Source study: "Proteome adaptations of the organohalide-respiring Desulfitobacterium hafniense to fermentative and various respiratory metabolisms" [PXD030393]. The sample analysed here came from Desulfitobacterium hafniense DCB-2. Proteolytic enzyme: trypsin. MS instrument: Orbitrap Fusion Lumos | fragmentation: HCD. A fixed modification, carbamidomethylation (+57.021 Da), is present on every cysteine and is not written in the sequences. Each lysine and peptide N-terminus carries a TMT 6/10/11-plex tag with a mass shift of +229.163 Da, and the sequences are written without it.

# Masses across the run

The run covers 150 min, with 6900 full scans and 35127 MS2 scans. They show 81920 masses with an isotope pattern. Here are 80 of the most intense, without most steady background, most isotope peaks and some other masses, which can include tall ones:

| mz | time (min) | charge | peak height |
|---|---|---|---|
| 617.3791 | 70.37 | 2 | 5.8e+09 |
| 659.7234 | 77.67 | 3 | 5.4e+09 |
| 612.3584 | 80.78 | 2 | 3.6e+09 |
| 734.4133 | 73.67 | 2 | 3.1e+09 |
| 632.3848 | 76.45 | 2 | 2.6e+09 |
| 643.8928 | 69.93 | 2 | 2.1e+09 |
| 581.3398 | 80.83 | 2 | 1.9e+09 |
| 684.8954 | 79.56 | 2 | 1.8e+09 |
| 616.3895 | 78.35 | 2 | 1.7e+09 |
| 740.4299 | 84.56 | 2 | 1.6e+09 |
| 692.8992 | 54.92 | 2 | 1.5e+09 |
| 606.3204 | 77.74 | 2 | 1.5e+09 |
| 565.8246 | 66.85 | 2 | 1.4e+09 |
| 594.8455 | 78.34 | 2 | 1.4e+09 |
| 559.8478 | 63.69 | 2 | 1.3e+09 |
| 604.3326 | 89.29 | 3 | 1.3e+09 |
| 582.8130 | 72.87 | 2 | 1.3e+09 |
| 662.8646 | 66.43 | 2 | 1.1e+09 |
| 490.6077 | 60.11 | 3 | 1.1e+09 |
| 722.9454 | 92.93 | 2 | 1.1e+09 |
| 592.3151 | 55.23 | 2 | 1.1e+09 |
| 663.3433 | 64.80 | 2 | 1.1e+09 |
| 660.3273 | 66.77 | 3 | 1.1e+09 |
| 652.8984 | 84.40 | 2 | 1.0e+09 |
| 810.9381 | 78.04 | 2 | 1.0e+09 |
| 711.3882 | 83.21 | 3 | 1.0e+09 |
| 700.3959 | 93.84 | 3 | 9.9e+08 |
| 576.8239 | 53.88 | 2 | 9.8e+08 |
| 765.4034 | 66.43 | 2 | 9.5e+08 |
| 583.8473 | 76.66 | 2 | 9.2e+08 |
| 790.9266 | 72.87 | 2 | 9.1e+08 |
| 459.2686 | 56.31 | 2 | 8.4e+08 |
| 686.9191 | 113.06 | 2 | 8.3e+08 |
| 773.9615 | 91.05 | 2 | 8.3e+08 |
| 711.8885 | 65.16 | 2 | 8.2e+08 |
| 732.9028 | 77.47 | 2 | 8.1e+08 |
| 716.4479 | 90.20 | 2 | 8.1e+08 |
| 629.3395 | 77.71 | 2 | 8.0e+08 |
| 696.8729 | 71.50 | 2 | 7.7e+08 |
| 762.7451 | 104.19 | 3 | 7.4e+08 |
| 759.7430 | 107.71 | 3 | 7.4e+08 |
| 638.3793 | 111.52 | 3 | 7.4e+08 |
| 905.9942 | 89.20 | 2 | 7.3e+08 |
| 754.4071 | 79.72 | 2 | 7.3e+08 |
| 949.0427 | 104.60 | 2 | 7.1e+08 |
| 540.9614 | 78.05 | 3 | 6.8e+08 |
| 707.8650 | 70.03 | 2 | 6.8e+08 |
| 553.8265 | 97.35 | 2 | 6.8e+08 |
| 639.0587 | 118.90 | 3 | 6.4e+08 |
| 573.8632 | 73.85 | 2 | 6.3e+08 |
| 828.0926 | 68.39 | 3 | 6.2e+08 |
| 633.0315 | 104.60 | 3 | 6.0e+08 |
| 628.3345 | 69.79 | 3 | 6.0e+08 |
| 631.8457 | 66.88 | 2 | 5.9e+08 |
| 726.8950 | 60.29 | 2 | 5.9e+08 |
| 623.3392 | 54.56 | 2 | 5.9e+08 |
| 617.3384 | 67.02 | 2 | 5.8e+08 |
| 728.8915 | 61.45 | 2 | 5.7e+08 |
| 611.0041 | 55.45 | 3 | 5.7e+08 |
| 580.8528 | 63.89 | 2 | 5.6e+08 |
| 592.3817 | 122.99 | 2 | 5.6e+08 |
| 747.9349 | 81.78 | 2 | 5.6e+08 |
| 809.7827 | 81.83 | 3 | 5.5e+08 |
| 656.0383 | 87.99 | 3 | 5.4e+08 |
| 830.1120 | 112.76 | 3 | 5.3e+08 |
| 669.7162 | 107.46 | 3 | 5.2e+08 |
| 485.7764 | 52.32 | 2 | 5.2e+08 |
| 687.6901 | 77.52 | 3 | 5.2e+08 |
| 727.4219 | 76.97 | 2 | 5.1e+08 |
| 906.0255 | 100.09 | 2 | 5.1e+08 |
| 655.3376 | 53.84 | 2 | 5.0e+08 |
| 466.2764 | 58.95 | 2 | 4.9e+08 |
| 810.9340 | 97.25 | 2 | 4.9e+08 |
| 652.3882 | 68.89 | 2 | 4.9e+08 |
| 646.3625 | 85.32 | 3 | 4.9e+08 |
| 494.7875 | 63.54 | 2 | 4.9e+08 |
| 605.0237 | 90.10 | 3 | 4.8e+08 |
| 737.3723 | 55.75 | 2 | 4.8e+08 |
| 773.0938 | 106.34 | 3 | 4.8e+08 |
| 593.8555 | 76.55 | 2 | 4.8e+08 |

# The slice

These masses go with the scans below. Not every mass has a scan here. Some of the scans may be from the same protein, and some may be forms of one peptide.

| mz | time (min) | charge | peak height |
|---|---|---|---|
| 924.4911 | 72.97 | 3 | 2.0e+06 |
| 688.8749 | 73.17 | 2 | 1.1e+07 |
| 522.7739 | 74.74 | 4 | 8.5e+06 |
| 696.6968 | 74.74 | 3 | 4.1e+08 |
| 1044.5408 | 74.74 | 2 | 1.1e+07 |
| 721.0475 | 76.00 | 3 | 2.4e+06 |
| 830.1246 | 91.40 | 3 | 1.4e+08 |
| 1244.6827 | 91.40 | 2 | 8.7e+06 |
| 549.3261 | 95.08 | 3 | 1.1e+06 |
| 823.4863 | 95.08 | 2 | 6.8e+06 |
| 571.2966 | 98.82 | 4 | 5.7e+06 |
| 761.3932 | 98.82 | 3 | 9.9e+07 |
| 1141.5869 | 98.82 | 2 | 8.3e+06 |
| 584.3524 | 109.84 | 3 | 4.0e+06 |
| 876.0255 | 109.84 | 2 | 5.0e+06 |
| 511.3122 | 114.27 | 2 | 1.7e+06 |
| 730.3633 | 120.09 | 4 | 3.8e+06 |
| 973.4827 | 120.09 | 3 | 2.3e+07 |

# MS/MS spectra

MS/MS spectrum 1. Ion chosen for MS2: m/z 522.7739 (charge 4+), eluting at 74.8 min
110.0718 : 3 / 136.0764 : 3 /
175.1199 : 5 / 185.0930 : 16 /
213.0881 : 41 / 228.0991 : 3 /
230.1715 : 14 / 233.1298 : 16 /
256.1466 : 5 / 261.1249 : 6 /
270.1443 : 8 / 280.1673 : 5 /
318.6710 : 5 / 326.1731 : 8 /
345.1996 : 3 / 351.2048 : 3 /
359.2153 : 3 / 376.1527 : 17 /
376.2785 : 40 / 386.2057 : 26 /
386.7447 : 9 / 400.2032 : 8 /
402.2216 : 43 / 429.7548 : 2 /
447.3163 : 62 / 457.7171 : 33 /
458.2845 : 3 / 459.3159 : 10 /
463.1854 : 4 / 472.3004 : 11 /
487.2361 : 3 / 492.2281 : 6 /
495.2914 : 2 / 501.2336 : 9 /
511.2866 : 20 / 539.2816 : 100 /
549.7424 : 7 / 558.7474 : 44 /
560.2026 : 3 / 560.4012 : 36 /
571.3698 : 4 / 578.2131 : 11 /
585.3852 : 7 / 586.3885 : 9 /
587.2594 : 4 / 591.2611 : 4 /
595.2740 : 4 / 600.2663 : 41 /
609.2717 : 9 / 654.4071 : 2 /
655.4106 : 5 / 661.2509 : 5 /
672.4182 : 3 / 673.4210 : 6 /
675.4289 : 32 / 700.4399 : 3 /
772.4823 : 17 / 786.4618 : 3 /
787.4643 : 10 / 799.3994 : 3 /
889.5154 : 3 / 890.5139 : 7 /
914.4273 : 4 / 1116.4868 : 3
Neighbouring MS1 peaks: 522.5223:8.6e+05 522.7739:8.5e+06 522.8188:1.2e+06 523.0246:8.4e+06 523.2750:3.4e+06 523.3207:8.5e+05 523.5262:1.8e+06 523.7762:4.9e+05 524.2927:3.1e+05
Labelled peaks: 376.2785 is y1; 447.3163 is y2; 560.4012 is y3; 675.4289 is y4; 772.4823 is y5; 386.7447 is y5^2+; 402.2216 is b2; 539.2816 is b3; 270.1443 is b3^2+; 318.6710 is b4^2+; 799.3994 is b5; 400.2032 is b5^2+; 914.4273 is b6; 457.7171 is b6^2+; 501.2336 is b7^2+; 1116.4868 is b8; 558.7474 is b8^2+; 609.2717 is b9^2+; 492.2281 is b7-H2O^2+; 549.7424 is b8-H2O^2+; 600.2663 is b9-H2O^2+; 511.2866 is a3; 185.0930 is int. PD-CO; 213.0881 is int. PD; 233.1298 is int. PY-CO; 261.1249 is int. PY; 326.1731 is int. PDL; 376.1527 is int. PYD; 463.1854 is int. PYDS; 578.2131 is int. PYDSD; 110.0718 is Imm-H; 136.0764 is Imm-Y; 230.1715 is tag ion
Peptide candidates:
1. GDHPYDSDTVPDLAK (prob. 0.99)
Protein: Hydrogen:quinone oxidoreductase (Dhaf_2742, B8FWF6)

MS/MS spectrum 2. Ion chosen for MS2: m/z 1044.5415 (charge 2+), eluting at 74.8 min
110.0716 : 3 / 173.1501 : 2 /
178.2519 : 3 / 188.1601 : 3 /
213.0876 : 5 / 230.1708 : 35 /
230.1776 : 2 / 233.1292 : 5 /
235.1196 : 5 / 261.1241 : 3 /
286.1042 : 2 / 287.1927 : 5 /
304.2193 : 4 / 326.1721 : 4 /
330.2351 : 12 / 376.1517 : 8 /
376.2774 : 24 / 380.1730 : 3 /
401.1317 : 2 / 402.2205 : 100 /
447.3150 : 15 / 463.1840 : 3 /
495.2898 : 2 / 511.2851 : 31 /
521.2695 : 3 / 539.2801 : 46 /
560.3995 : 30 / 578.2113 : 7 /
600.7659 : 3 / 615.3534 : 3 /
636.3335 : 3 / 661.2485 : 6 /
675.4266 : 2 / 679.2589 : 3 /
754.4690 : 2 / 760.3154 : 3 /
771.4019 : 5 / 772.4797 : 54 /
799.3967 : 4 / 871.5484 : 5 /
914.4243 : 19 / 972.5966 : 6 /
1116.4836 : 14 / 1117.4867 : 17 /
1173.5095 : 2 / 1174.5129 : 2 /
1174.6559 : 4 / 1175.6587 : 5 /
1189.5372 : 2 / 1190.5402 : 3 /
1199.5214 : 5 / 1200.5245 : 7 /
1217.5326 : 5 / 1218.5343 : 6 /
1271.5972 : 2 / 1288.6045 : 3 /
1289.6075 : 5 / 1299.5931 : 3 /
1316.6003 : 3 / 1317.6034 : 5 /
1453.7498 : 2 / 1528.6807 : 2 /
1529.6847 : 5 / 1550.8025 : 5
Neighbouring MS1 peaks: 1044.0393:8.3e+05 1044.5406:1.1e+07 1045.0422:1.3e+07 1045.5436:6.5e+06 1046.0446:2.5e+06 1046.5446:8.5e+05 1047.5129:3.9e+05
The same neutral mass as scan 1, in a different charge state and at about the same time. Shared peaks include that scan's b5, b6, b8, y1, y2, y3, y4 and y5.
Labelled peaks: 376.2774 is y1; 447.3150 is y2; 560.3995 is y3; 675.4266 is y4; 772.4797 is y5; 871.5484 is y6; 972.5966 is y7; 1174.6559 is y9; 287.1927 is b1; 402.2205 is b2; 539.2801 is b3; 636.3335 is b4; 799.3967 is b5; 914.4243 is b6; 1116.4836 is b8; 1217.5326 is b9; 1316.6003 is b10; 1528.6807 is b12; 754.4690 is y5-H2O; 521.2695 is b3-H2O; 1199.5214 is b9-H2O; 511.2851 is a3; 771.4019 is a5; 1189.5372 is a9; 1288.6045 is a10; 213.0876 is int. PD; 233.1292 is int. PY-CO; 235.1196 is int. HP; 261.1241 is int. PY; 326.1721 is int. PDL; 376.1517 is int. PYD; 463.1840 is int. PYDS; 578.2113 is int. PYDSD; 679.2589 is int. PYDSDT; 110.0716 is Imm-H; 230.1708 is tag ion; 1117.4867 is b8 iso1; 1175.6587 is y9 iso1; 1200.5245 is b9-H2O iso1; 1218.5343 is b9 iso1; 1289.6075 is a10 iso1; 1317.6034 is b10 iso1
Peptide candidates:
1. GDHPYDSDTVPDLAK (prob. 0.99)
Protein: Hydrogen:quinone oxidoreductase (Dhaf_2742, B8FWF6)

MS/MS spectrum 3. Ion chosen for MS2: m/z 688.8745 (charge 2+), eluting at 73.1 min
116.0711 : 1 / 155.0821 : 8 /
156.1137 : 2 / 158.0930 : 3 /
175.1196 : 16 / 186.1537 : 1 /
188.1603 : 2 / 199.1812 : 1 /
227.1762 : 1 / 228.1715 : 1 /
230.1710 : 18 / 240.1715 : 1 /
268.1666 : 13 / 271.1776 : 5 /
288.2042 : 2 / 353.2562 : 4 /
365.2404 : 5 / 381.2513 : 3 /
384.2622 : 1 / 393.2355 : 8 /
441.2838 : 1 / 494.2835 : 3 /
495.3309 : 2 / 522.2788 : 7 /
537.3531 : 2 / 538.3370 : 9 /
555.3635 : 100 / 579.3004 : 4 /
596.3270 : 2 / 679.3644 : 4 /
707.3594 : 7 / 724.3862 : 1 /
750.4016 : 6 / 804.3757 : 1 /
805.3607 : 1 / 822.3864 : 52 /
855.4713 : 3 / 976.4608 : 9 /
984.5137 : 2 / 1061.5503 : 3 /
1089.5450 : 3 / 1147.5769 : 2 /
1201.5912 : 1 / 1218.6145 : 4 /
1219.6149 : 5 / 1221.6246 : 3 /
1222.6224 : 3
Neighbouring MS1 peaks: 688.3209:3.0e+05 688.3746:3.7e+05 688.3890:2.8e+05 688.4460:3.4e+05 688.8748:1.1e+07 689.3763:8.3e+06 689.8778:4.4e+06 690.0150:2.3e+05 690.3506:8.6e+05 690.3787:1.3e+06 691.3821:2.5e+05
Labelled peaks: 175.1196 is y1; 288.2042 is y2; 555.3635 is y5; 855.4713 is y8; 984.5137 is y9; 393.2355 is b1; 522.2788 is b2; 579.3004 is b3; 707.3594 is b4; 822.3864 is b5; 976.4608 is b7; 1089.5450 is b8; 158.0930 is y1-NH3; 271.1776 is y2-NH3; 384.2622 is y3-NH3; 441.2838 is y4-NH3; 538.3370 is y5-NH3; 804.3757 is b5-H2O; 805.3607 is b5-NH3; 365.2404 is a1; 494.2835 is a2; 679.3644 is a4; 1061.5503 is a8; 155.0821 is int. PG; 199.1812 is int. LL-CO; 227.1762 is int. LL; 268.1666 is int. PGL; 381.2513 is int. PGLL; 230.1710 is tag ion
Peptide candidates:
1. YQ[Deamidated]GQDPGLLR (prob. 0.99)
Protein: Hydrogen:quinone oxidoreductase (Dhaf_2742, B8FWF6)

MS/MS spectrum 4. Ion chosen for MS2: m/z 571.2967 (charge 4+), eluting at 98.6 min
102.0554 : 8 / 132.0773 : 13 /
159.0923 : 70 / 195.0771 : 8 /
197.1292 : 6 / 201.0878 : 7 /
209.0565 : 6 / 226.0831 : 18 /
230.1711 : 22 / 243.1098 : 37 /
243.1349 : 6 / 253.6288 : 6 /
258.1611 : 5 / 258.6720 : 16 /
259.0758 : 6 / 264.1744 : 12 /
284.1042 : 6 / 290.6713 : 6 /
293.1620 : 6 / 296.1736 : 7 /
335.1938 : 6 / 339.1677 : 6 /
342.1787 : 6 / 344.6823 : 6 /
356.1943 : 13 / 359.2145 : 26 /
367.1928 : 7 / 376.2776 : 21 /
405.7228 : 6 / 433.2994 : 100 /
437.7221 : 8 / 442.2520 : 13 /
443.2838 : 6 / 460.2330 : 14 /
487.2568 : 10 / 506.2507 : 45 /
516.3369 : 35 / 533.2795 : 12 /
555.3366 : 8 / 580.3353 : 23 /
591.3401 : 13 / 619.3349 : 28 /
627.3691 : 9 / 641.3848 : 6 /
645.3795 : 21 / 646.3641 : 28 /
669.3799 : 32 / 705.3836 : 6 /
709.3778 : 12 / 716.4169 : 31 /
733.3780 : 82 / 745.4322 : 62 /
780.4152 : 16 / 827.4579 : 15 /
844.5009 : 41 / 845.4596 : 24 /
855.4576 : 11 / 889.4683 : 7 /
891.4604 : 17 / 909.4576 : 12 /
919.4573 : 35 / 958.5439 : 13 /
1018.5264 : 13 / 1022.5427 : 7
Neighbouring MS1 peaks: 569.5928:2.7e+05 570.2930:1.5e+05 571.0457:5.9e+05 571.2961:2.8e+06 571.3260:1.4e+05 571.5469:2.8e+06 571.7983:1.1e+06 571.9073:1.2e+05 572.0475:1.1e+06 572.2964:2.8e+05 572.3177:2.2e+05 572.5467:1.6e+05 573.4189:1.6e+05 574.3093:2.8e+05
Labelled peaks: 376.2776 is y1; 433.2994 is y2; 580.3353 is y3; 290.6713 is y3^2+; 709.3778 is y4; 780.4152 is y5; 909.4576 is y6; 1022.5427 is y7; 359.2145 is b1; 506.2507 is b2; 619.3349 is b3; 733.3780 is b4; 919.4573 is b5; 1018.5264 is b6; 516.3369 is y3-CH4SO; 258.6720 is y3-CH4SO^2+; 645.3795 is y4-CH4SO; 716.4169 is y5-CH4SO; 845.4596 is y6-CH4SO; 958.5439 is y7-CH4SO; 442.2520 is b2-CH4SO; 555.3366 is b3-CH4SO; 669.3799 is b4-CH4SO; 855.4576 is b5-CH4SO; 591.3401 is a3; 705.3836 is a4; 891.4604 is a5; 201.0878 is int. EA; 243.1098 is int. NQ; 243.1349 is int. LE; 342.1787 is int. VNQ; 356.1943 is int. NQL; 102.0554 is Imm-E; 159.0923 is Imm-W; 230.1711 is tag ion
Peptide candidates:
1. EM[Oxidation]INWVNQLEAEM[Oxidation]GK (prob. 0.99)
Protein: Hydrogen:quinone oxidoreductase (Dhaf_2742, B8FWF6)

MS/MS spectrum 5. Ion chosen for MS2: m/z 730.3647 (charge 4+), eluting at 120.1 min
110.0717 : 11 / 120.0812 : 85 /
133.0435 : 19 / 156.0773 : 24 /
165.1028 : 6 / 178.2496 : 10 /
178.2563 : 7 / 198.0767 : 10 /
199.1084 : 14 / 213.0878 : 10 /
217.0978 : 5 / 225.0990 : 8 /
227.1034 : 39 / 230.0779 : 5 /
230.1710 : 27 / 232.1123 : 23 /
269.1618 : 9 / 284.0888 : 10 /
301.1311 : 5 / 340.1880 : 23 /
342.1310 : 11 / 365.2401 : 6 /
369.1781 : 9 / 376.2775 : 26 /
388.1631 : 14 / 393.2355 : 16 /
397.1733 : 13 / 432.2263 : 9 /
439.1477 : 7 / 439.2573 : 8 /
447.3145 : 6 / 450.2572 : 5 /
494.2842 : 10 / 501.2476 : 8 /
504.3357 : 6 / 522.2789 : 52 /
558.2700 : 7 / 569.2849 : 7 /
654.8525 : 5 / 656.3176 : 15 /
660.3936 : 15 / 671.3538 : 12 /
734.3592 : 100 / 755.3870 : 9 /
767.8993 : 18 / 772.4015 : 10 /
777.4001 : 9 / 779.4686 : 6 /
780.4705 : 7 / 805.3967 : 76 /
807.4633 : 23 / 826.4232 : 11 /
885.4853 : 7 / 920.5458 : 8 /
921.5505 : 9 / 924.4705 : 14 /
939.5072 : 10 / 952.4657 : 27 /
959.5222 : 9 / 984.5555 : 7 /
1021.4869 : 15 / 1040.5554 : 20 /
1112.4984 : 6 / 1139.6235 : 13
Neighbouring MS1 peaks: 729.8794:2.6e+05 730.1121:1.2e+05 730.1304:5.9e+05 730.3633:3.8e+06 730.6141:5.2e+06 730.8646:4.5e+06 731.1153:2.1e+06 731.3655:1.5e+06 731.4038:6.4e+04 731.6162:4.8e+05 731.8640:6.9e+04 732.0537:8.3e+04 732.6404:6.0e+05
Labelled peaks: 156.0773 is y1; 269.1618 is y2; 432.2263 is y3; 569.2849 is y4; 656.3176 is y5; 755.3870 is y6; 826.4232 is y7; 939.5072 is y8; 1040.5554 is y9; 1139.6235 is y10; 393.2355 is b1; 522.2789 is b2; 734.3592 is b4; 805.3967 is b5; 952.4657 is b6; 1112.4984 is b7; 365.2401 is a1; 494.2842 is a2; 777.4001 is a5; 924.4705 is a6; 199.1084 is int. EP-CO; 213.0878 is int. PD; 225.0990 is int. SH; 227.1034 is int. EP; 230.0779 is int. ND; 301.1311 is int. HY; 340.1880 is int. PEL; 342.1310 is int. EPD; 388.1631 is int. SHY; 439.2573 is int. PELV; 501.2476 is int. SHYL; 110.0717 is Imm-H; 120.0812 is Imm-F; 133.0435 is Imm-C(cam); 230.1710 is tag ion
Peptide candidates:
1. YEPDAFCVNDPELVTLAVSHYLH (prob. 0.99)
Protein: Hydrogen:quinone oxidoreductase (Dhaf_2742, B8FWF6)

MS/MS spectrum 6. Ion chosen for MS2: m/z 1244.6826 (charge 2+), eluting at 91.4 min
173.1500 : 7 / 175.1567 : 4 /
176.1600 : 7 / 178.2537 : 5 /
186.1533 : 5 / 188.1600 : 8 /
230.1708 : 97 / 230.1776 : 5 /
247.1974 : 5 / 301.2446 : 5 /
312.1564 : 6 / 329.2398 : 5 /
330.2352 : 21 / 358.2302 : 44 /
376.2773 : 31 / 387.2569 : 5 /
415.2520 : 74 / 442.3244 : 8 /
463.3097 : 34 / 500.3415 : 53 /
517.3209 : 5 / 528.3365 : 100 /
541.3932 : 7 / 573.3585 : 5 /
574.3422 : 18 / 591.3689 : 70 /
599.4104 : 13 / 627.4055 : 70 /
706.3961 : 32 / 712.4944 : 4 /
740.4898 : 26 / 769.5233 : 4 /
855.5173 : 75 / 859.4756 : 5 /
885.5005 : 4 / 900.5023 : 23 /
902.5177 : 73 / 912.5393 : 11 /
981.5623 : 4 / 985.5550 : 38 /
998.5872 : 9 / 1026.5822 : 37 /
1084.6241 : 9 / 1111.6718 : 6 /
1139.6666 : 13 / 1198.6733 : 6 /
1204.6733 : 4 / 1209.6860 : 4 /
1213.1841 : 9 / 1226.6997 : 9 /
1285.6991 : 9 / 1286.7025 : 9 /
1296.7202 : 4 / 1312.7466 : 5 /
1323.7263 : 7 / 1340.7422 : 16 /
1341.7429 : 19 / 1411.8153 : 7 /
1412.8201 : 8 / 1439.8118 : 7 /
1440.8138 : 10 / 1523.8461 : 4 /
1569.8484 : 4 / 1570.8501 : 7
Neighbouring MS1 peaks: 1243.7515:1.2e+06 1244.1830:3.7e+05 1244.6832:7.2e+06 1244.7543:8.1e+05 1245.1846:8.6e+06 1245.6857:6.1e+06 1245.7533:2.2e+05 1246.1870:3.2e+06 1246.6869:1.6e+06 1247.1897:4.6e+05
Labelled peaks: 376.2773 is y1; 463.3097 is y2; 591.3689 is y3; 706.3961 is y4; 902.5177 is y6; 358.2302 is b1; 415.2520 is b2; 528.3365 is b3; 627.4055 is b4; 740.4898 is b5; 855.5173 is b6; 912.5393 is b7; 1026.5822 is b8; 1139.6666 is b9; 1226.6997 is b10; 1340.7422 is b11; 1439.8118 is b12; 573.3585 is y3-H2O; 574.3422 is y3-NH3; 985.5550 is y7-CH4SO; 1084.6241 is y8-CH4SO; 1198.6733 is y9-CH4SO; 1285.6991 is y10-CH4SO; 1569.8484 is y13-CH4SO; 1323.7263 is b11-NH3; 330.2352 is a1; 387.2569 is a2; 500.3415 is a3; 599.4104 is a4; 712.4944 is a5; 998.5872 is a8; 1111.6718 is a9; 1312.7466 is a11; 1411.8153 is a12; 312.1564 is int. PVD; 230.1708 is tag ion; 1286.7025 is y10-CH4SO iso1; 1341.7429 is b11 iso1; 1412.8201 is a12 iso1; 1440.8138 is b12 iso1; 1570.8501 is y13-CH4SO iso1
Peptide candidates:
1. QGIVLDGNLSNVM[Oxidation]PVDQSK (prob. 0.99)
Protein: Hydrogen:quinone oxidoreductase (Dhaf_2742, B8FWF6)

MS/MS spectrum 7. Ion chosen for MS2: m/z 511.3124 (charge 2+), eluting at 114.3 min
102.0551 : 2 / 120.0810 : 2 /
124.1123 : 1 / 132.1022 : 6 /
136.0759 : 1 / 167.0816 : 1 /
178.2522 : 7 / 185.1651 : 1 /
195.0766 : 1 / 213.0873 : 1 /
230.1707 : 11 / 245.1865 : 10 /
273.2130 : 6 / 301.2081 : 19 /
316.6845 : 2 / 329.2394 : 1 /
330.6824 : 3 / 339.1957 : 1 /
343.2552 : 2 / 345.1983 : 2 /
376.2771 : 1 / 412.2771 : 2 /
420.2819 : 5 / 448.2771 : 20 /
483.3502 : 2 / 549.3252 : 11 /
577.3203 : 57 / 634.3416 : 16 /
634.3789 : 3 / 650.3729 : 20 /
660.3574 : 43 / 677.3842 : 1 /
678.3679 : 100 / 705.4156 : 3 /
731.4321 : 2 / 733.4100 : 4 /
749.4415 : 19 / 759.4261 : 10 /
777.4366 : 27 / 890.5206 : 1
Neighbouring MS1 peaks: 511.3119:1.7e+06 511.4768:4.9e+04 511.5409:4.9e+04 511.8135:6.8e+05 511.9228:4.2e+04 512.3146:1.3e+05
Labelled peaks: 132.1022 is y1; 245.1865 is y2; 301.2081 is b1; 448.2771 is b2; 577.3203 is b3; 678.3679 is b4; 777.4366 is b5; 890.5206 is b6; 660.3574 is b4-H2O; 759.4261 is b5-H2O; 273.2130 is a1; 420.2819 is a2; 549.3252 is a3; 650.3729 is a4; 749.4415 is a5; 102.0551 is Imm-E; 120.0810 is Imm-F; 230.1707 is tag ion
Peptide candidates:
1. AFETVIL (prob. 0.99)
Protein: Hydrogen:quinone oxidoreductase (Dhaf_2742, B8FWF6)

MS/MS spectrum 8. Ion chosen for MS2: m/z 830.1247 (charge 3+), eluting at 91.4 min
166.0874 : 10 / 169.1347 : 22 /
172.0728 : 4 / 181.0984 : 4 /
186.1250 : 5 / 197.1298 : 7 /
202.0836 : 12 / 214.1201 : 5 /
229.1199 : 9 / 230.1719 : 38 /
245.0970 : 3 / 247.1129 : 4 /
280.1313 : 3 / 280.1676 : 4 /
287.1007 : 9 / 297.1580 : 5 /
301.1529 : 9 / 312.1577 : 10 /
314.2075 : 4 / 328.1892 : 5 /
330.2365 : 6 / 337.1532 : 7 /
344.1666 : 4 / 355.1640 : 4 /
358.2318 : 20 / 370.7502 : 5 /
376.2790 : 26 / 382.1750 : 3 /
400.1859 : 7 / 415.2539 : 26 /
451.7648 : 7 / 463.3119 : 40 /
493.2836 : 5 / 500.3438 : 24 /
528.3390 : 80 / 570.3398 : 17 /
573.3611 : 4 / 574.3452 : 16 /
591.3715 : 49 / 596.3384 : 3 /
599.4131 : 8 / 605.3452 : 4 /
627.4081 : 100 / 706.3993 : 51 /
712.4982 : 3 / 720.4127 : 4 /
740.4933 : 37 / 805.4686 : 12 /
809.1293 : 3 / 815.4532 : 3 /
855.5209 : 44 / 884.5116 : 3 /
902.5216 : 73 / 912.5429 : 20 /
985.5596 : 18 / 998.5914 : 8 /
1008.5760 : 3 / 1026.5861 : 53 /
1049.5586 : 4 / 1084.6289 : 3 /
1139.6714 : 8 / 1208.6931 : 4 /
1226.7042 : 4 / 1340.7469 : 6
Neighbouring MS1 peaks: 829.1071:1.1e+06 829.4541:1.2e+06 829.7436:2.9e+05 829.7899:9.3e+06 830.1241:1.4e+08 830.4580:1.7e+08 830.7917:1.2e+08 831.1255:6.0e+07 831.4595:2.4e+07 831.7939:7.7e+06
Same neutral mass as scan 6, in a different charge state and at about the same time. Recurring here: scan 6's b9, b10, b11, y1, y2, y3, y4 and y6.
Labelled peaks: 376.2790 is y1; 463.3119 is y2; 591.3715 is y3; 706.3993 is y4; 805.4686 is y5; 902.5216 is y6; 451.7648 is y6^2+; 1049.5586 is y7; 358.2318 is b1; 415.2539 is b2; 528.3390 is b3; 627.4081 is b4; 740.4933 is b5; 855.5209 is b6; 912.5429 is b7; 1026.5861 is b8; 1139.6714 is b9; 1226.7042 is b10; 1340.7469 is b11; 573.3611 is y3-H2O; 574.3452 is y3-NH3; 884.5116 is y6-H2O; 985.5596 is y7-CH4SO; 1084.6289 is y8-CH4SO; 1008.5760 is b8-H2O; 1208.6931 is b10-H2O; 330.2365 is a1; 500.3438 is a3; 599.4131 is a4; 712.4982 is a5; 998.5914 is a8; 169.1347 is int. PV-CO; 172.0728 is int. GN; 186.1250 is int. NV-CO; 197.1298 is int. PV; 202.0836 is int. SN; 214.1201 is int. NV; 229.1199 is int. LD; 245.0970 is int. M[Oxidation]P; 247.1129 is int. VM[Oxidation]; 287.1007 is int. DGN; 301.1529 is int. SNV; 312.1577 is int. PVD; 328.1892 is int. VLD; 344.1666 is int. VM[Oxidation]P; 400.1859 is int. LDGN; 230.1719 is tag ion
Peptide candidates:
1. QGIVLDGNLSNVM[Oxidation]PVDQSK (prob. 0.99)
Protein: Hydrogen:quinone oxidoreductase (Dhaf_2742, B8FWF6)

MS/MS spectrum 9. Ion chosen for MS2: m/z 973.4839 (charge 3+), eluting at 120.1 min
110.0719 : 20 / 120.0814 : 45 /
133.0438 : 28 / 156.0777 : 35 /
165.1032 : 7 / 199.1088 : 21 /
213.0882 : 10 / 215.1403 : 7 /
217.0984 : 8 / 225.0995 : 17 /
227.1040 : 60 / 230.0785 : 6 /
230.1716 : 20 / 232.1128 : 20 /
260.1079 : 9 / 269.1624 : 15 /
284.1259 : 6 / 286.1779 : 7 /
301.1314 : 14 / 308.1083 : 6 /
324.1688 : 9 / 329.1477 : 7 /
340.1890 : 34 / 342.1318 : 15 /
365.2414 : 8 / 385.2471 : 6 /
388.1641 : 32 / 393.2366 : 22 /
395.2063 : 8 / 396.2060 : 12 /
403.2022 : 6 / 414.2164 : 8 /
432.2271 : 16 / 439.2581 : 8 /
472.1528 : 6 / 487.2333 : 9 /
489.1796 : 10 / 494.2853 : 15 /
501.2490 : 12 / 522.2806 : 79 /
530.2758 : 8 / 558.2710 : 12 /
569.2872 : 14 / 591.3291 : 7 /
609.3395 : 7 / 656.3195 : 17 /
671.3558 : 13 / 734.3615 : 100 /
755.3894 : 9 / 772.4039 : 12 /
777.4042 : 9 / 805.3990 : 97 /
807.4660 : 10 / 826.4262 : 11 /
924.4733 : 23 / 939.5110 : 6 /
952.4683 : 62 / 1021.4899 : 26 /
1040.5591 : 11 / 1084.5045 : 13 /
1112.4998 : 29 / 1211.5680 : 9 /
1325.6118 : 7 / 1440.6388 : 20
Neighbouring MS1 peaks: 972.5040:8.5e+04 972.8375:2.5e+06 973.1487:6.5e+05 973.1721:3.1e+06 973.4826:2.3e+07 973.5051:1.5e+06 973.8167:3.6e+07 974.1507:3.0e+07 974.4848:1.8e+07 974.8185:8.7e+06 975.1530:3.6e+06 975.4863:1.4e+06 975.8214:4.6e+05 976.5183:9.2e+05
The same neutral mass as scan 5, in a different charge state and at about the same time. Shared peaks include that scan's y2, y3, y4, y5, y6, y7, y8 and y9.
Labelled peaks: 156.0777 is y1; 269.1624 is y2; 432.2271 is y3; 569.2872 is y4; 656.3195 is y5; 755.3894 is y6; 826.4262 is y7; 939.5110 is y8; 1040.5591 is y9; 393.2366 is b1; 522.2806 is b2; 734.3615 is b4; 805.3990 is b5; 952.4683 is b6; 1112.4998 is b7; 1211.5680 is b8; 1325.6118 is b9; 1440.6388 is b10; 414.2164 is y3-H2O; 365.2414 is a1; 494.2853 is a2; 777.4042 is a5; 924.4733 is a6; 1084.5045 is a7; 199.1088 is int. EP-CO; 213.0882 is int. PD; 215.1403 is int. TL; 225.0995 is int. SH; 227.1040 is int. EP; 230.0785 is int. ND; 232.1128 is int. CV-CO; 260.1079 is int. CV; 284.1259 is int. PDA; 286.1779 is int. TLA; 301.1314 is int. HY; 308.1083 is int. FC; 324.1688 is int. VSH; 329.1477 is int. VND; 340.1890 is int. PEL; 342.1318 is int. EPD; 385.2471 is int. VTLA; 388.1641 is int. SHY; 395.2063 is int. AVSH; 439.2581 is int. PELV; 487.2333 is int. VSHY; 489.1796 is int. CVND; 501.2490 is int. SHYL; 110.0719 is Imm-H; 120.0814 is Imm-F; 133.0438 is Imm-C(cam); 230.1716 is tag ion
Peptide candidates:
1. YEPDAFCVNDPELVTLAVSHYLH (prob. 0.99)
Protein: Hydrogen:quinone oxidoreductase (Dhaf_2742, B8FWF6)

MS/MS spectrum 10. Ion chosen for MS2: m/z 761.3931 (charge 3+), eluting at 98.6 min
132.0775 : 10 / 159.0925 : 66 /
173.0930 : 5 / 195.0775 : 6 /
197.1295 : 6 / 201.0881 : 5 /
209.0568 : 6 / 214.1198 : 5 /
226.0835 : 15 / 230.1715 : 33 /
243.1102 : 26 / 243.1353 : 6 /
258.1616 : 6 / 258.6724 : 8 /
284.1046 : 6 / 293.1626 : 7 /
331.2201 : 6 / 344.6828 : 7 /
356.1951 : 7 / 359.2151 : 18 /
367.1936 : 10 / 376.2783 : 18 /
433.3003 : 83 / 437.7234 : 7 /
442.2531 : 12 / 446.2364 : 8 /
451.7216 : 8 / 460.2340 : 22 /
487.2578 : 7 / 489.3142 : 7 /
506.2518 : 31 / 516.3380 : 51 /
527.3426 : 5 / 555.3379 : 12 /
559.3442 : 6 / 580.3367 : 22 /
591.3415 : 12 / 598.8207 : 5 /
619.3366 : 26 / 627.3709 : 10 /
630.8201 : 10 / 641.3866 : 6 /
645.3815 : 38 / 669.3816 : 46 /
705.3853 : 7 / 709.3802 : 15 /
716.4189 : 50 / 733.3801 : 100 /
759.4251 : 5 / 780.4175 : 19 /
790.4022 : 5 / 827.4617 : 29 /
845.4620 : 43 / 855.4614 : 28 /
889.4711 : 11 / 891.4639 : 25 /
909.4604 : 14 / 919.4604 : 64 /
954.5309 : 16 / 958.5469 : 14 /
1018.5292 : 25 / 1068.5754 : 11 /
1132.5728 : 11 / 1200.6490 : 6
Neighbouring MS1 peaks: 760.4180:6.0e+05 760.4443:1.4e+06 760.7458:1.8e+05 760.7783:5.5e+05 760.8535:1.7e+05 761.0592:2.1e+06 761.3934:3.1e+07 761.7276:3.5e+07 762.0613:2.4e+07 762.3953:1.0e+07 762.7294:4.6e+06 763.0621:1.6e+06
Same neutral mass as scan 4, in a different charge state and at about the same time. Shared peaks include that scan's b5, b6, y1, y2, y3, y4, y5 and y6.
Labelled peaks: 376.2783 is y1; 433.3003 is y2; 580.3367 is y3; 709.3802 is y4; 780.4175 is y5; 909.4604 is y6; 359.2151 is b1; 506.2518 is b2; 619.3366 is b3; 733.3801 is b4; 919.4604 is b5; 1018.5292 is b6; 1132.5728 is b7; 516.3380 is y3-CH4SO; 645.3815 is y4-CH4SO; 716.4189 is y5-CH4SO; 845.4620 is y6-CH4SO; 958.5469 is y7-CH4SO; 1200.6490 is y9-CH4SO; 442.2531 is b2-CH4SO; 555.3379 is b3-CH4SO; 669.3816 is b4-CH4SO; 855.4614 is b5-CH4SO; 954.5309 is b6-CH4SO; 1068.5754 is b7-CH4SO; 331.2201 is a1; 591.3415 is a3; 705.3853 is a4; 891.4639 is a5; 173.0930 is int. EA-CO; 201.0881 is int. EA; 214.1198 is int. VN; 243.1102 is int. NQ; 243.1353 is int. LE; 356.1951 is int. NQL; 159.0925 is Imm-W; 230.1715 is tag ion
Peptide candidates:
1. EM[Oxidation]INWVNQLEAEM[Oxidation]GK (prob. 0.99)
Protein: Hydrogen:quinone oxidoreductase (Dhaf_2742, B8FWF6)

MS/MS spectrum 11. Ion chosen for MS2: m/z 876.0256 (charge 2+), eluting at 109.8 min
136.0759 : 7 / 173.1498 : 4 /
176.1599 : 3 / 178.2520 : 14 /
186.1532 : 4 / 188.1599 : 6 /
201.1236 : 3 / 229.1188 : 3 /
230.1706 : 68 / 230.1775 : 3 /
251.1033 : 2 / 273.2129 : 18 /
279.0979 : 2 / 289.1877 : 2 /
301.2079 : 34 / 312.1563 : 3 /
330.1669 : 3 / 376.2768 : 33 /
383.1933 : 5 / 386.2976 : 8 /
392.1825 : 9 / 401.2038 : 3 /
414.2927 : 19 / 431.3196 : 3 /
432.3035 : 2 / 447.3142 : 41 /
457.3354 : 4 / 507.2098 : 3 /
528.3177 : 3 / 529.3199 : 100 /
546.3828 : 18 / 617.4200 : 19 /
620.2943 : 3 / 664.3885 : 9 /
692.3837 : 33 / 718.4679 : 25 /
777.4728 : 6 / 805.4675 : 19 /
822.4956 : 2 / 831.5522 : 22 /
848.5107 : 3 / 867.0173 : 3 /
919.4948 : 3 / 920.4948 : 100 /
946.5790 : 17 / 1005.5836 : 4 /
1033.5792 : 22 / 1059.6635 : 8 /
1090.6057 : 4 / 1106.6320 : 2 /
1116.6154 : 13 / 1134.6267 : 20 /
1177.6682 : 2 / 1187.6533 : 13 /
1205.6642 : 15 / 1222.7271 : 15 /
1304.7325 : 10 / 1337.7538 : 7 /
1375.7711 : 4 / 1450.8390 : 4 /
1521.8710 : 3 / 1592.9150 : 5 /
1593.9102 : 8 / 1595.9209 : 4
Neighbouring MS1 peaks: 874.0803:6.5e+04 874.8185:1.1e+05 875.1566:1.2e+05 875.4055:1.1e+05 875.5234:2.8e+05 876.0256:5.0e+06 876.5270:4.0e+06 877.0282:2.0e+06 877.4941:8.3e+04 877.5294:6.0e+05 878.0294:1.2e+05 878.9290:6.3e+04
Labelled peaks: 376.2768 is y1; 447.3142 is y2; 546.3828 is y3; 617.4200 is y4; 718.4679 is y5; 831.5522 is y6; 946.5790 is y7; 1059.6635 is y8; 1222.7271 is y9; 1337.7538 is y10; 1450.8390 is y11; 301.2079 is b1; 414.2927 is b2; 529.3199 is b3; 692.3837 is b4; 805.4675 is b5; 920.4948 is b6; 1033.5792 is b7; 1134.6267 is b8; 1205.6642 is b9; 1304.7325 is b10; 1375.7711 is b11; 1116.6154 is b8-H2O; 1187.6533 is b9-H2O; 273.2129 is a1; 386.2976 is a2; 664.3885 is a4; 777.4728 is a5; 1005.5836 is a7; 1106.6320 is a8; 1177.6682 is a9; 867.0173 is prec-H2O^2+; 201.1236 is int. LD-CO; 229.1188 is int. LD; 251.1033 is int. DY-CO; 279.0979 is int. DY; 312.1563 is int. DIT-H2O; 330.1669 is int. DIT; 392.1825 is int. LDY; 401.2038 is int. DITA; 507.2098 is int. DYLD; 136.0759 is Imm-Y; 230.1706 is tag ion
Peptide candidates:
1. ALDYLDITAVAK (prob. 0.99)
Protein: Hydrogen:quinone oxidoreductase (Dhaf_2742, B8FWF6)

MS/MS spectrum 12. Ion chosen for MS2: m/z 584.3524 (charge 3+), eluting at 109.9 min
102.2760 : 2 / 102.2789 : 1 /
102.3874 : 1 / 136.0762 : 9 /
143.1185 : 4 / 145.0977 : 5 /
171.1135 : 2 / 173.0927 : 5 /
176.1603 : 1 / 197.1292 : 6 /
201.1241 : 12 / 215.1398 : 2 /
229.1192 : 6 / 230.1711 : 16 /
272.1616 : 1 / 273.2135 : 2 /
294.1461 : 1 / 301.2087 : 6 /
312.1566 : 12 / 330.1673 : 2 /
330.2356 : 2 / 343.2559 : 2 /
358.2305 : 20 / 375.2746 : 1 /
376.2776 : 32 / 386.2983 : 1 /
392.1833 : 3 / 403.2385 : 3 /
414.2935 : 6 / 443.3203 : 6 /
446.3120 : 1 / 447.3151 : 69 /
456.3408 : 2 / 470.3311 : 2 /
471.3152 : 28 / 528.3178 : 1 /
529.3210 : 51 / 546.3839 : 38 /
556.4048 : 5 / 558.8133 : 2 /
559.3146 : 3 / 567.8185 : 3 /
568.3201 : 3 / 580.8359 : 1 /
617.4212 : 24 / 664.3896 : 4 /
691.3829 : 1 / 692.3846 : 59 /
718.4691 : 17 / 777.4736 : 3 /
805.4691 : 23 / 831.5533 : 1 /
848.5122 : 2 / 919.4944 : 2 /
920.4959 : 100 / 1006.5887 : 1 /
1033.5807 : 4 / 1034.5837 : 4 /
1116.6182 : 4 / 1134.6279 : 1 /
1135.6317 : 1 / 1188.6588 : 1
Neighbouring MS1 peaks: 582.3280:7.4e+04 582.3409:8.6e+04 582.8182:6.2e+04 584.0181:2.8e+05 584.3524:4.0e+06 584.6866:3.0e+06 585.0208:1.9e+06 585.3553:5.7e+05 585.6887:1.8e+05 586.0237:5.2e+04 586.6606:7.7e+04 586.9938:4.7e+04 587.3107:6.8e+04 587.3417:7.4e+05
The same neutral mass as scan 11, at another charge and at about the same time. The peaks in common include that scan's b7, b8, y1, y2, y3, y4, y5 and y6.
Labelled peaks: 376.2776 is y1; 447.3151 is y2; 546.3839 is y3; 617.4212 is y4; 718.4691 is y5; 831.5533 is y6; 301.2087 is b1; 414.2935 is b2; 529.3210 is b3; 692.3846 is b4; 805.4691 is b5; 920.4959 is b6; 1033.5807 is b7; 1134.6279 is b8; 1116.6182 is b8-H2O; 273.2135 is a1; 386.2983 is a2; 664.3896 is a4; 777.4736 is a5; 143.1185 is int. AV-CO; 145.0977 is int. TA-CO; 171.1135 is int. AV; 173.0927 is int. TA; 197.1292 is int. IT-H2O; 201.1241 is int. LD-CO; 215.1398 is int. IT; 229.1192 is int. LD; 272.1616 is int. TAV; 312.1566 is int. DIT-H2O; 330.1673 is int. DIT; 392.1833 is int. LDY; 136.0762 is Imm-Y; 230.1711 is tag ion; 1034.5837 is b7 iso1; 1135.6317 is b8 iso1
Peptide candidates:
1. ALDYLDITAVAK (prob. 0.99)
Protein: Hydrogen:quinone oxidoreductase (Dhaf_2742, B8FWF6)

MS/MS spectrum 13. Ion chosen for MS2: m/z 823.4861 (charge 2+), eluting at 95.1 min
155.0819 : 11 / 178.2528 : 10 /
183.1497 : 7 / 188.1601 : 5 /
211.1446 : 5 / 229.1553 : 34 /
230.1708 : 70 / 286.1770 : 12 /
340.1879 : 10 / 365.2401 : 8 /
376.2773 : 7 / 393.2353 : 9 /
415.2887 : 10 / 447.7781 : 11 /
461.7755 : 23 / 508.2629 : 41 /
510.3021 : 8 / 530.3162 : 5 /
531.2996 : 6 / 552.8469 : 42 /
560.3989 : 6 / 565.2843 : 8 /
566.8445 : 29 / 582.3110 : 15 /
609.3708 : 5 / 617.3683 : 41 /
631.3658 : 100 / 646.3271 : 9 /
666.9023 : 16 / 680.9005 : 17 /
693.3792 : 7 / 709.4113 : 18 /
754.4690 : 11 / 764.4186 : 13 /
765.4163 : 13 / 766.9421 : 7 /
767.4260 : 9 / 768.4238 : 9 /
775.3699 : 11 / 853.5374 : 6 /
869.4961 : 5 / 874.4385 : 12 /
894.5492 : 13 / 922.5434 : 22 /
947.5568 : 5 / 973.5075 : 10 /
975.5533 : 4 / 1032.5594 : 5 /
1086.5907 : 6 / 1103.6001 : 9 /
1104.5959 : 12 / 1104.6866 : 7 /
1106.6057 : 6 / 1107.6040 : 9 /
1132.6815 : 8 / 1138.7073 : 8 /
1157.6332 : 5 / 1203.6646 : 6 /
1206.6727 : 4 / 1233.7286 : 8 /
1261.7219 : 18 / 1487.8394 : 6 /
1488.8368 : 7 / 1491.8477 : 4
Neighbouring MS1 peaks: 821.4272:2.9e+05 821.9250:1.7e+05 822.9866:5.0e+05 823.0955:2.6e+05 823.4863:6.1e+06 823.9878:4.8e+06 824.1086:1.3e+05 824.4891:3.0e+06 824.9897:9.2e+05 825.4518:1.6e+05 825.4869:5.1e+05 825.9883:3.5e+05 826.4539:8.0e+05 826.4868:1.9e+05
Labelled peaks: 229.1553 is y2; 286.1770 is y3; 1138.7073 is y9; 393.2353 is b1; 508.2629 is b2; 565.2843 is b3; 922.5434 is b4; 510.3021 is b5^2+; 1132.6815 is b6; 566.8445 is b6^2+; 1261.7219 is b7; 631.3658 is b7^2+; 680.9005 is b8^2+; 709.4113 is b9^2+; 211.1446 is y2-H2O; 365.2401 is a1; 894.5492 is a4; 1104.6866 is a6; 1233.7286 is a7; 340.1879 is int. PIE; 530.3162 is int. DGK; 230.1708 is tag ion
Peptide candidates:
1. YDGKPIEVGPL (prob. 0.99)
Protein: Hydrogen:quinone oxidoreductase (Dhaf_2742, B8FWF6)

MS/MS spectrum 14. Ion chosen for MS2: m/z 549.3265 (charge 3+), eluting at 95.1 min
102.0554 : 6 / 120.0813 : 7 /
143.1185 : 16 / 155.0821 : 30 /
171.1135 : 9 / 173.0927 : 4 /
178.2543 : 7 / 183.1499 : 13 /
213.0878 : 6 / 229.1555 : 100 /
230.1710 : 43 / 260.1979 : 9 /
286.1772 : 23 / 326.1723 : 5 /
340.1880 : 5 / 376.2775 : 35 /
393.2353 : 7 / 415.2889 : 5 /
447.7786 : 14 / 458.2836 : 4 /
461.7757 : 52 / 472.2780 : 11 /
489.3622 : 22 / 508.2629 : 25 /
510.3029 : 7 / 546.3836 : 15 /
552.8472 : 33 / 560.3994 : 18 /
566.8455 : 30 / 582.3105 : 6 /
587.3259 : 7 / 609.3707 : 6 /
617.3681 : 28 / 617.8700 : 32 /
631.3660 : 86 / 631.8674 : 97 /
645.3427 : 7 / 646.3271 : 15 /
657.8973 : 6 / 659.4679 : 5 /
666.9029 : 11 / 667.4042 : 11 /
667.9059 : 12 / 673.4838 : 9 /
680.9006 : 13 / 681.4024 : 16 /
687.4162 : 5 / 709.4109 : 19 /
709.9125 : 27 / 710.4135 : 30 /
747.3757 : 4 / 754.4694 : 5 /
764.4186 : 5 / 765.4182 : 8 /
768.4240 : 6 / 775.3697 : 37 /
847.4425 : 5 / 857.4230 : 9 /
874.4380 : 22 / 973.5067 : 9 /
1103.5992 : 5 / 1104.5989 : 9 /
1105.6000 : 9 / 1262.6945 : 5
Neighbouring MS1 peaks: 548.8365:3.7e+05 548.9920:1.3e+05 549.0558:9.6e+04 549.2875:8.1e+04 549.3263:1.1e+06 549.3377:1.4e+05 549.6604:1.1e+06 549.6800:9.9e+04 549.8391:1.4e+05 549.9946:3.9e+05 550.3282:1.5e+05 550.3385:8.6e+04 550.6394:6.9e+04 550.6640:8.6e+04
Same neutral mass as scan 13, in a different charge state and at about the same time. The peaks in common include scan 13's b2, b5^2+, b6^2+, b7^2+, b8^2+, b9^2+, y2 and y3.
Labelled peaks: 229.1555 is y2; 286.1772 is y3; 393.2353 is b1; 508.2629 is b2; 461.7757 is b4^2+; 510.3029 is b5^2+; 566.8455 is b6^2+; 631.3660 is b7^2+; 680.9006 is b8^2+; 709.4109 is b9^2+; 340.1880 is int. PIE; 102.0554 is Imm-E; 230.1710 is tag ion; 631.8674 is b7^2+ iso1; 681.4024 is b8^2+ iso1; 709.9125 is b9^2+ iso1; 710.4135 is b9^2+ iso2
Peptide candidates:
1. YDGKPIEVGPL (prob. 0.99)
Protein: Hydrogen:quinone oxidoreductase (Dhaf_2742, B8FWF6)

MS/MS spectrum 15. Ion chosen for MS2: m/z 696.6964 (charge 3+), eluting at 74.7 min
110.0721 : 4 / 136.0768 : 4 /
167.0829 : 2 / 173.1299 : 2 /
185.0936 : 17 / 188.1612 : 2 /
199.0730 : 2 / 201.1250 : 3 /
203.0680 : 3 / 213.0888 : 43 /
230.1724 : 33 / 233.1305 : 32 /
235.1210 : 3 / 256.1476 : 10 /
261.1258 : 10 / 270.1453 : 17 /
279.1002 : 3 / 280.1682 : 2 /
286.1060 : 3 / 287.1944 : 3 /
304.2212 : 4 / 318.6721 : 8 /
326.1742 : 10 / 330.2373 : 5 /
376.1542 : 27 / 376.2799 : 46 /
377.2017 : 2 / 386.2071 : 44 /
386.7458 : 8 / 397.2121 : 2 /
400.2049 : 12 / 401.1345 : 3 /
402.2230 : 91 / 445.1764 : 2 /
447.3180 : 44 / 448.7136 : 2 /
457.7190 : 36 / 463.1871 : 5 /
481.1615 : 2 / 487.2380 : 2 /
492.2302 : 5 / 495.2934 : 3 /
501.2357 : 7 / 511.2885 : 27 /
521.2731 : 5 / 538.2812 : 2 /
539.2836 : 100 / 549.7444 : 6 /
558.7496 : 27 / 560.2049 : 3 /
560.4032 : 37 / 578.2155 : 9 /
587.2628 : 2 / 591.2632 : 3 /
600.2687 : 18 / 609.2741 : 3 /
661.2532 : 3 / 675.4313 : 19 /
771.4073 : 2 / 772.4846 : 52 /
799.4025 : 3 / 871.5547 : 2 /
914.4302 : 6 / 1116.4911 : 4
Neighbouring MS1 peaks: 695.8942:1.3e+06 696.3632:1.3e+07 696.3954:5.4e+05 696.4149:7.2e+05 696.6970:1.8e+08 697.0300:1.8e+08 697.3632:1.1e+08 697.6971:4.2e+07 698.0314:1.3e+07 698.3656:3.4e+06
Same neutral mass as scan 1, in a different charge state and at about the same time. Shared peaks include scan 1's b8^2+, b9^2+, y1, y2, y3, y4, y5 and y5^2+.
Labelled peaks: 376.2799 is y1; 447.3180 is y2; 560.4032 is y3; 675.4313 is y4; 772.4846 is y5; 386.7458 is y5^2+; 871.5547 is y6; 287.1944 is b1; 402.2230 is b2; 539.2836 is b3; 270.1453 is b3^2+; 318.6721 is b4^2+; 799.4025 is b5; 400.2049 is b5^2+; 914.4302 is b6; 457.7190 is b6^2+; 501.2357 is b7^2+; 1116.4911 is b8; 558.7496 is b8^2+; 609.2741 is b9^2+; 521.2731 is b3-H2O; 448.7136 is b6-H2O^2+; 492.2302 is b7-H2O^2+; 549.7444 is b8-H2O^2+; 600.2687 is b9-H2O^2+; 511.2885 is a3; 771.4073 is a5; 173.1299 is int. TV-CO; 185.0936 is int. PD-CO; 201.1250 is int. TV; 203.0680 is int. DS; 213.0888 is int. PD; 233.1305 is int. PY-CO; 235.1210 is int. HP; 261.1258 is int. PY; 279.1002 is int. YD; 326.1742 is int. PDL; 376.1542 is int. PYD; 397.2121 is int. PDLA; 463.1871 is int. PYDS; 481.1615 is int. YDSD; 578.2155 is int. PYDSD; 110.0721 is Imm-H; 136.0768 is Imm-Y; 230.1724 is tag ion
Peptide candidates:
1. GDHPYDSDTVPDLAK (prob. 0.99)
Protein: Hydrogen:quinone oxidoreductase (Dhaf_2742, B8FWF6)

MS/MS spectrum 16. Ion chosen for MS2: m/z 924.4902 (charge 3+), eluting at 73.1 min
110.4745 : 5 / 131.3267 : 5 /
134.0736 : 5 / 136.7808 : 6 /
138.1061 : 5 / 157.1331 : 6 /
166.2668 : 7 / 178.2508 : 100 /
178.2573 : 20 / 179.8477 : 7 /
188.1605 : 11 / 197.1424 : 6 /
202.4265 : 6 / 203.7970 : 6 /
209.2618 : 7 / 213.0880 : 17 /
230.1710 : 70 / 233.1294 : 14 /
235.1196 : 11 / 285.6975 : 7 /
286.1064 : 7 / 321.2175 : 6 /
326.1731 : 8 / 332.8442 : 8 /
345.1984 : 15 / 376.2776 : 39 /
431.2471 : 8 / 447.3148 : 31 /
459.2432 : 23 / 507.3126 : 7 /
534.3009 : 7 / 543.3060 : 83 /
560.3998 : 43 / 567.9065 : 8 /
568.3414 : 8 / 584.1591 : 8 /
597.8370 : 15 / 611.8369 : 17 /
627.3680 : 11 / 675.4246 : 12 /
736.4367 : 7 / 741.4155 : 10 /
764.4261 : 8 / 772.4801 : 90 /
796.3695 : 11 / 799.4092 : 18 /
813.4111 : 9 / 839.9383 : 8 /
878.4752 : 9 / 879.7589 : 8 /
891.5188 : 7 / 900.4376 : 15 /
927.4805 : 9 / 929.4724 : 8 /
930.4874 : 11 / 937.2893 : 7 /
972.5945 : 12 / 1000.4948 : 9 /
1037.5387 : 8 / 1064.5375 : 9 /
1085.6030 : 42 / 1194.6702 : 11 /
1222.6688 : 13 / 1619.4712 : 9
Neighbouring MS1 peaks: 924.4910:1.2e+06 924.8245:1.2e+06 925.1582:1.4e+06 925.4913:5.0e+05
Compared with scan 2, the neutral mass is about 683.38 Da heavier. Shared peaks include that scan's y1, y2, y3, y4, y5 and y7. Moved by the same mass: that scan's b2 to 1085.6030 (b6 here), b3 to 1222.6688 (b7 here).
Labelled peaks: 376.2776 is y1; 447.3148 is y2; 560.3998 is y3; 675.4246 is y4; 772.4801 is y5; 972.5945 is y7; 345.1984 is b1; 459.2432 is b2; 1085.6030 is b6; 543.3060 is b6^2+; 1222.6688 is b7; 611.8369 is b7^2+; 799.4092 is b10^2+; 900.4376 is b12^2+; 1000.4948 is b14^2+; 534.3009 is b6-H2O^2+; 431.2471 is a2; 1194.6702 is a7; 213.0880 is int. PD; 235.1196 is int. HP; 326.1731 is int. PDL; 627.3680 is int. PKGD; 764.4261 is int. PKGDH; 230.1710 is tag ion
Peptide candidates:
1. DNPKGDHPYDSDTVPDLAK (prob. 0.99)
Protein: Hydrogen:quinone oxidoreductase (Dhaf_2742, B8FWF6)

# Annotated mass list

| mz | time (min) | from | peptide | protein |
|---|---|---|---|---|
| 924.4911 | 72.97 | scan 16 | DNPKGDHPYDSDTVPDLAK | Hydrogen:quinone oxidoreductase (B8FWF6) |
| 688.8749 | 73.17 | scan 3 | YQ[Deamidated]GQDPGLLR | Hydrogen:quinone oxidoreductase (B8FWF6) |
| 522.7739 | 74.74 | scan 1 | GDHPYDSDTVPDLAK | Hydrogen:quinone oxidoreductase (B8FWF6) |
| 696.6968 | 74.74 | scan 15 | GDHPYDSDTVPDLAK | Hydrogen:quinone oxidoreductase (B8FWF6) |
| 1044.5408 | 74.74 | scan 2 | GDHPYDSDTVPDLAK | Hydrogen:quinone oxidoreductase (B8FWF6) |
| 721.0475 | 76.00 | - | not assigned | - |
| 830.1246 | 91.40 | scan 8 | QGIVLDGNLSNVM[Oxidation]PVDQSK | Hydrogen:quinone oxidoreductase (B8FWF6) |
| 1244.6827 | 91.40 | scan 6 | QGIVLDGNLSNVM[Oxidation]PVDQSK | Hydrogen:quinone oxidoreductase (B8FWF6) |
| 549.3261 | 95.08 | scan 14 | YDGKPIEVGPL | Hydrogen:quinone oxidoreductase (B8FWF6) |
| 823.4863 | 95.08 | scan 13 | YDGKPIEVGPL | Hydrogen:quinone oxidoreductase (B8FWF6) |
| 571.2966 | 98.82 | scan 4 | EM[Oxidation]INWVNQLEAEM[Oxidation]GK | Hydrogen:quinone oxidoreductase (B8FWF6) |
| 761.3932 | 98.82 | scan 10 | EM[Oxidation]INWVNQLEAEM[Oxidation]GK | Hydrogen:quinone oxidoreductase (B8FWF6) |
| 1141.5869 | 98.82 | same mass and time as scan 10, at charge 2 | EM[Oxidation]INWVNQLEAEM[Oxidation]GK | Hydrogen:quinone oxidoreductase (B8FWF6) |
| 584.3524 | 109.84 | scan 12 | ALDYLDITAVAK | Hydrogen:quinone oxidoreductase (B8FWF6) |
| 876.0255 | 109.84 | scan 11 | ALDYLDITAVAK | Hydrogen:quinone oxidoreductase (B8FWF6) |
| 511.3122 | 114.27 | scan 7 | AFETVIL | Hydrogen:quinone oxidoreductase (B8FWF6) |
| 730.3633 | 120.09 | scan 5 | YEPDAFCVNDPELVTLAVSHYLH | Hydrogen:quinone oxidoreductase (B8FWF6) |
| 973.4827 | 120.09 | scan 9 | YEPDAFCVNDPELVTLAVSHYLH | Hydrogen:quinone oxidoreductase (B8FWF6) |

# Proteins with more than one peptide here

- Scans 1, 2, 3, 4, 5, 6, 7, 8, 9, 10, 11, 12, 13, 14, 15 and 16: 9 peptides of Hydrogen:quinone oxidoreductase (Dhaf_2742, B8FWF6). These scans cover residues 112-133, 154-176, 279-297, 309-327, 339-349, 381-387 and 390-404 of its 518 residues.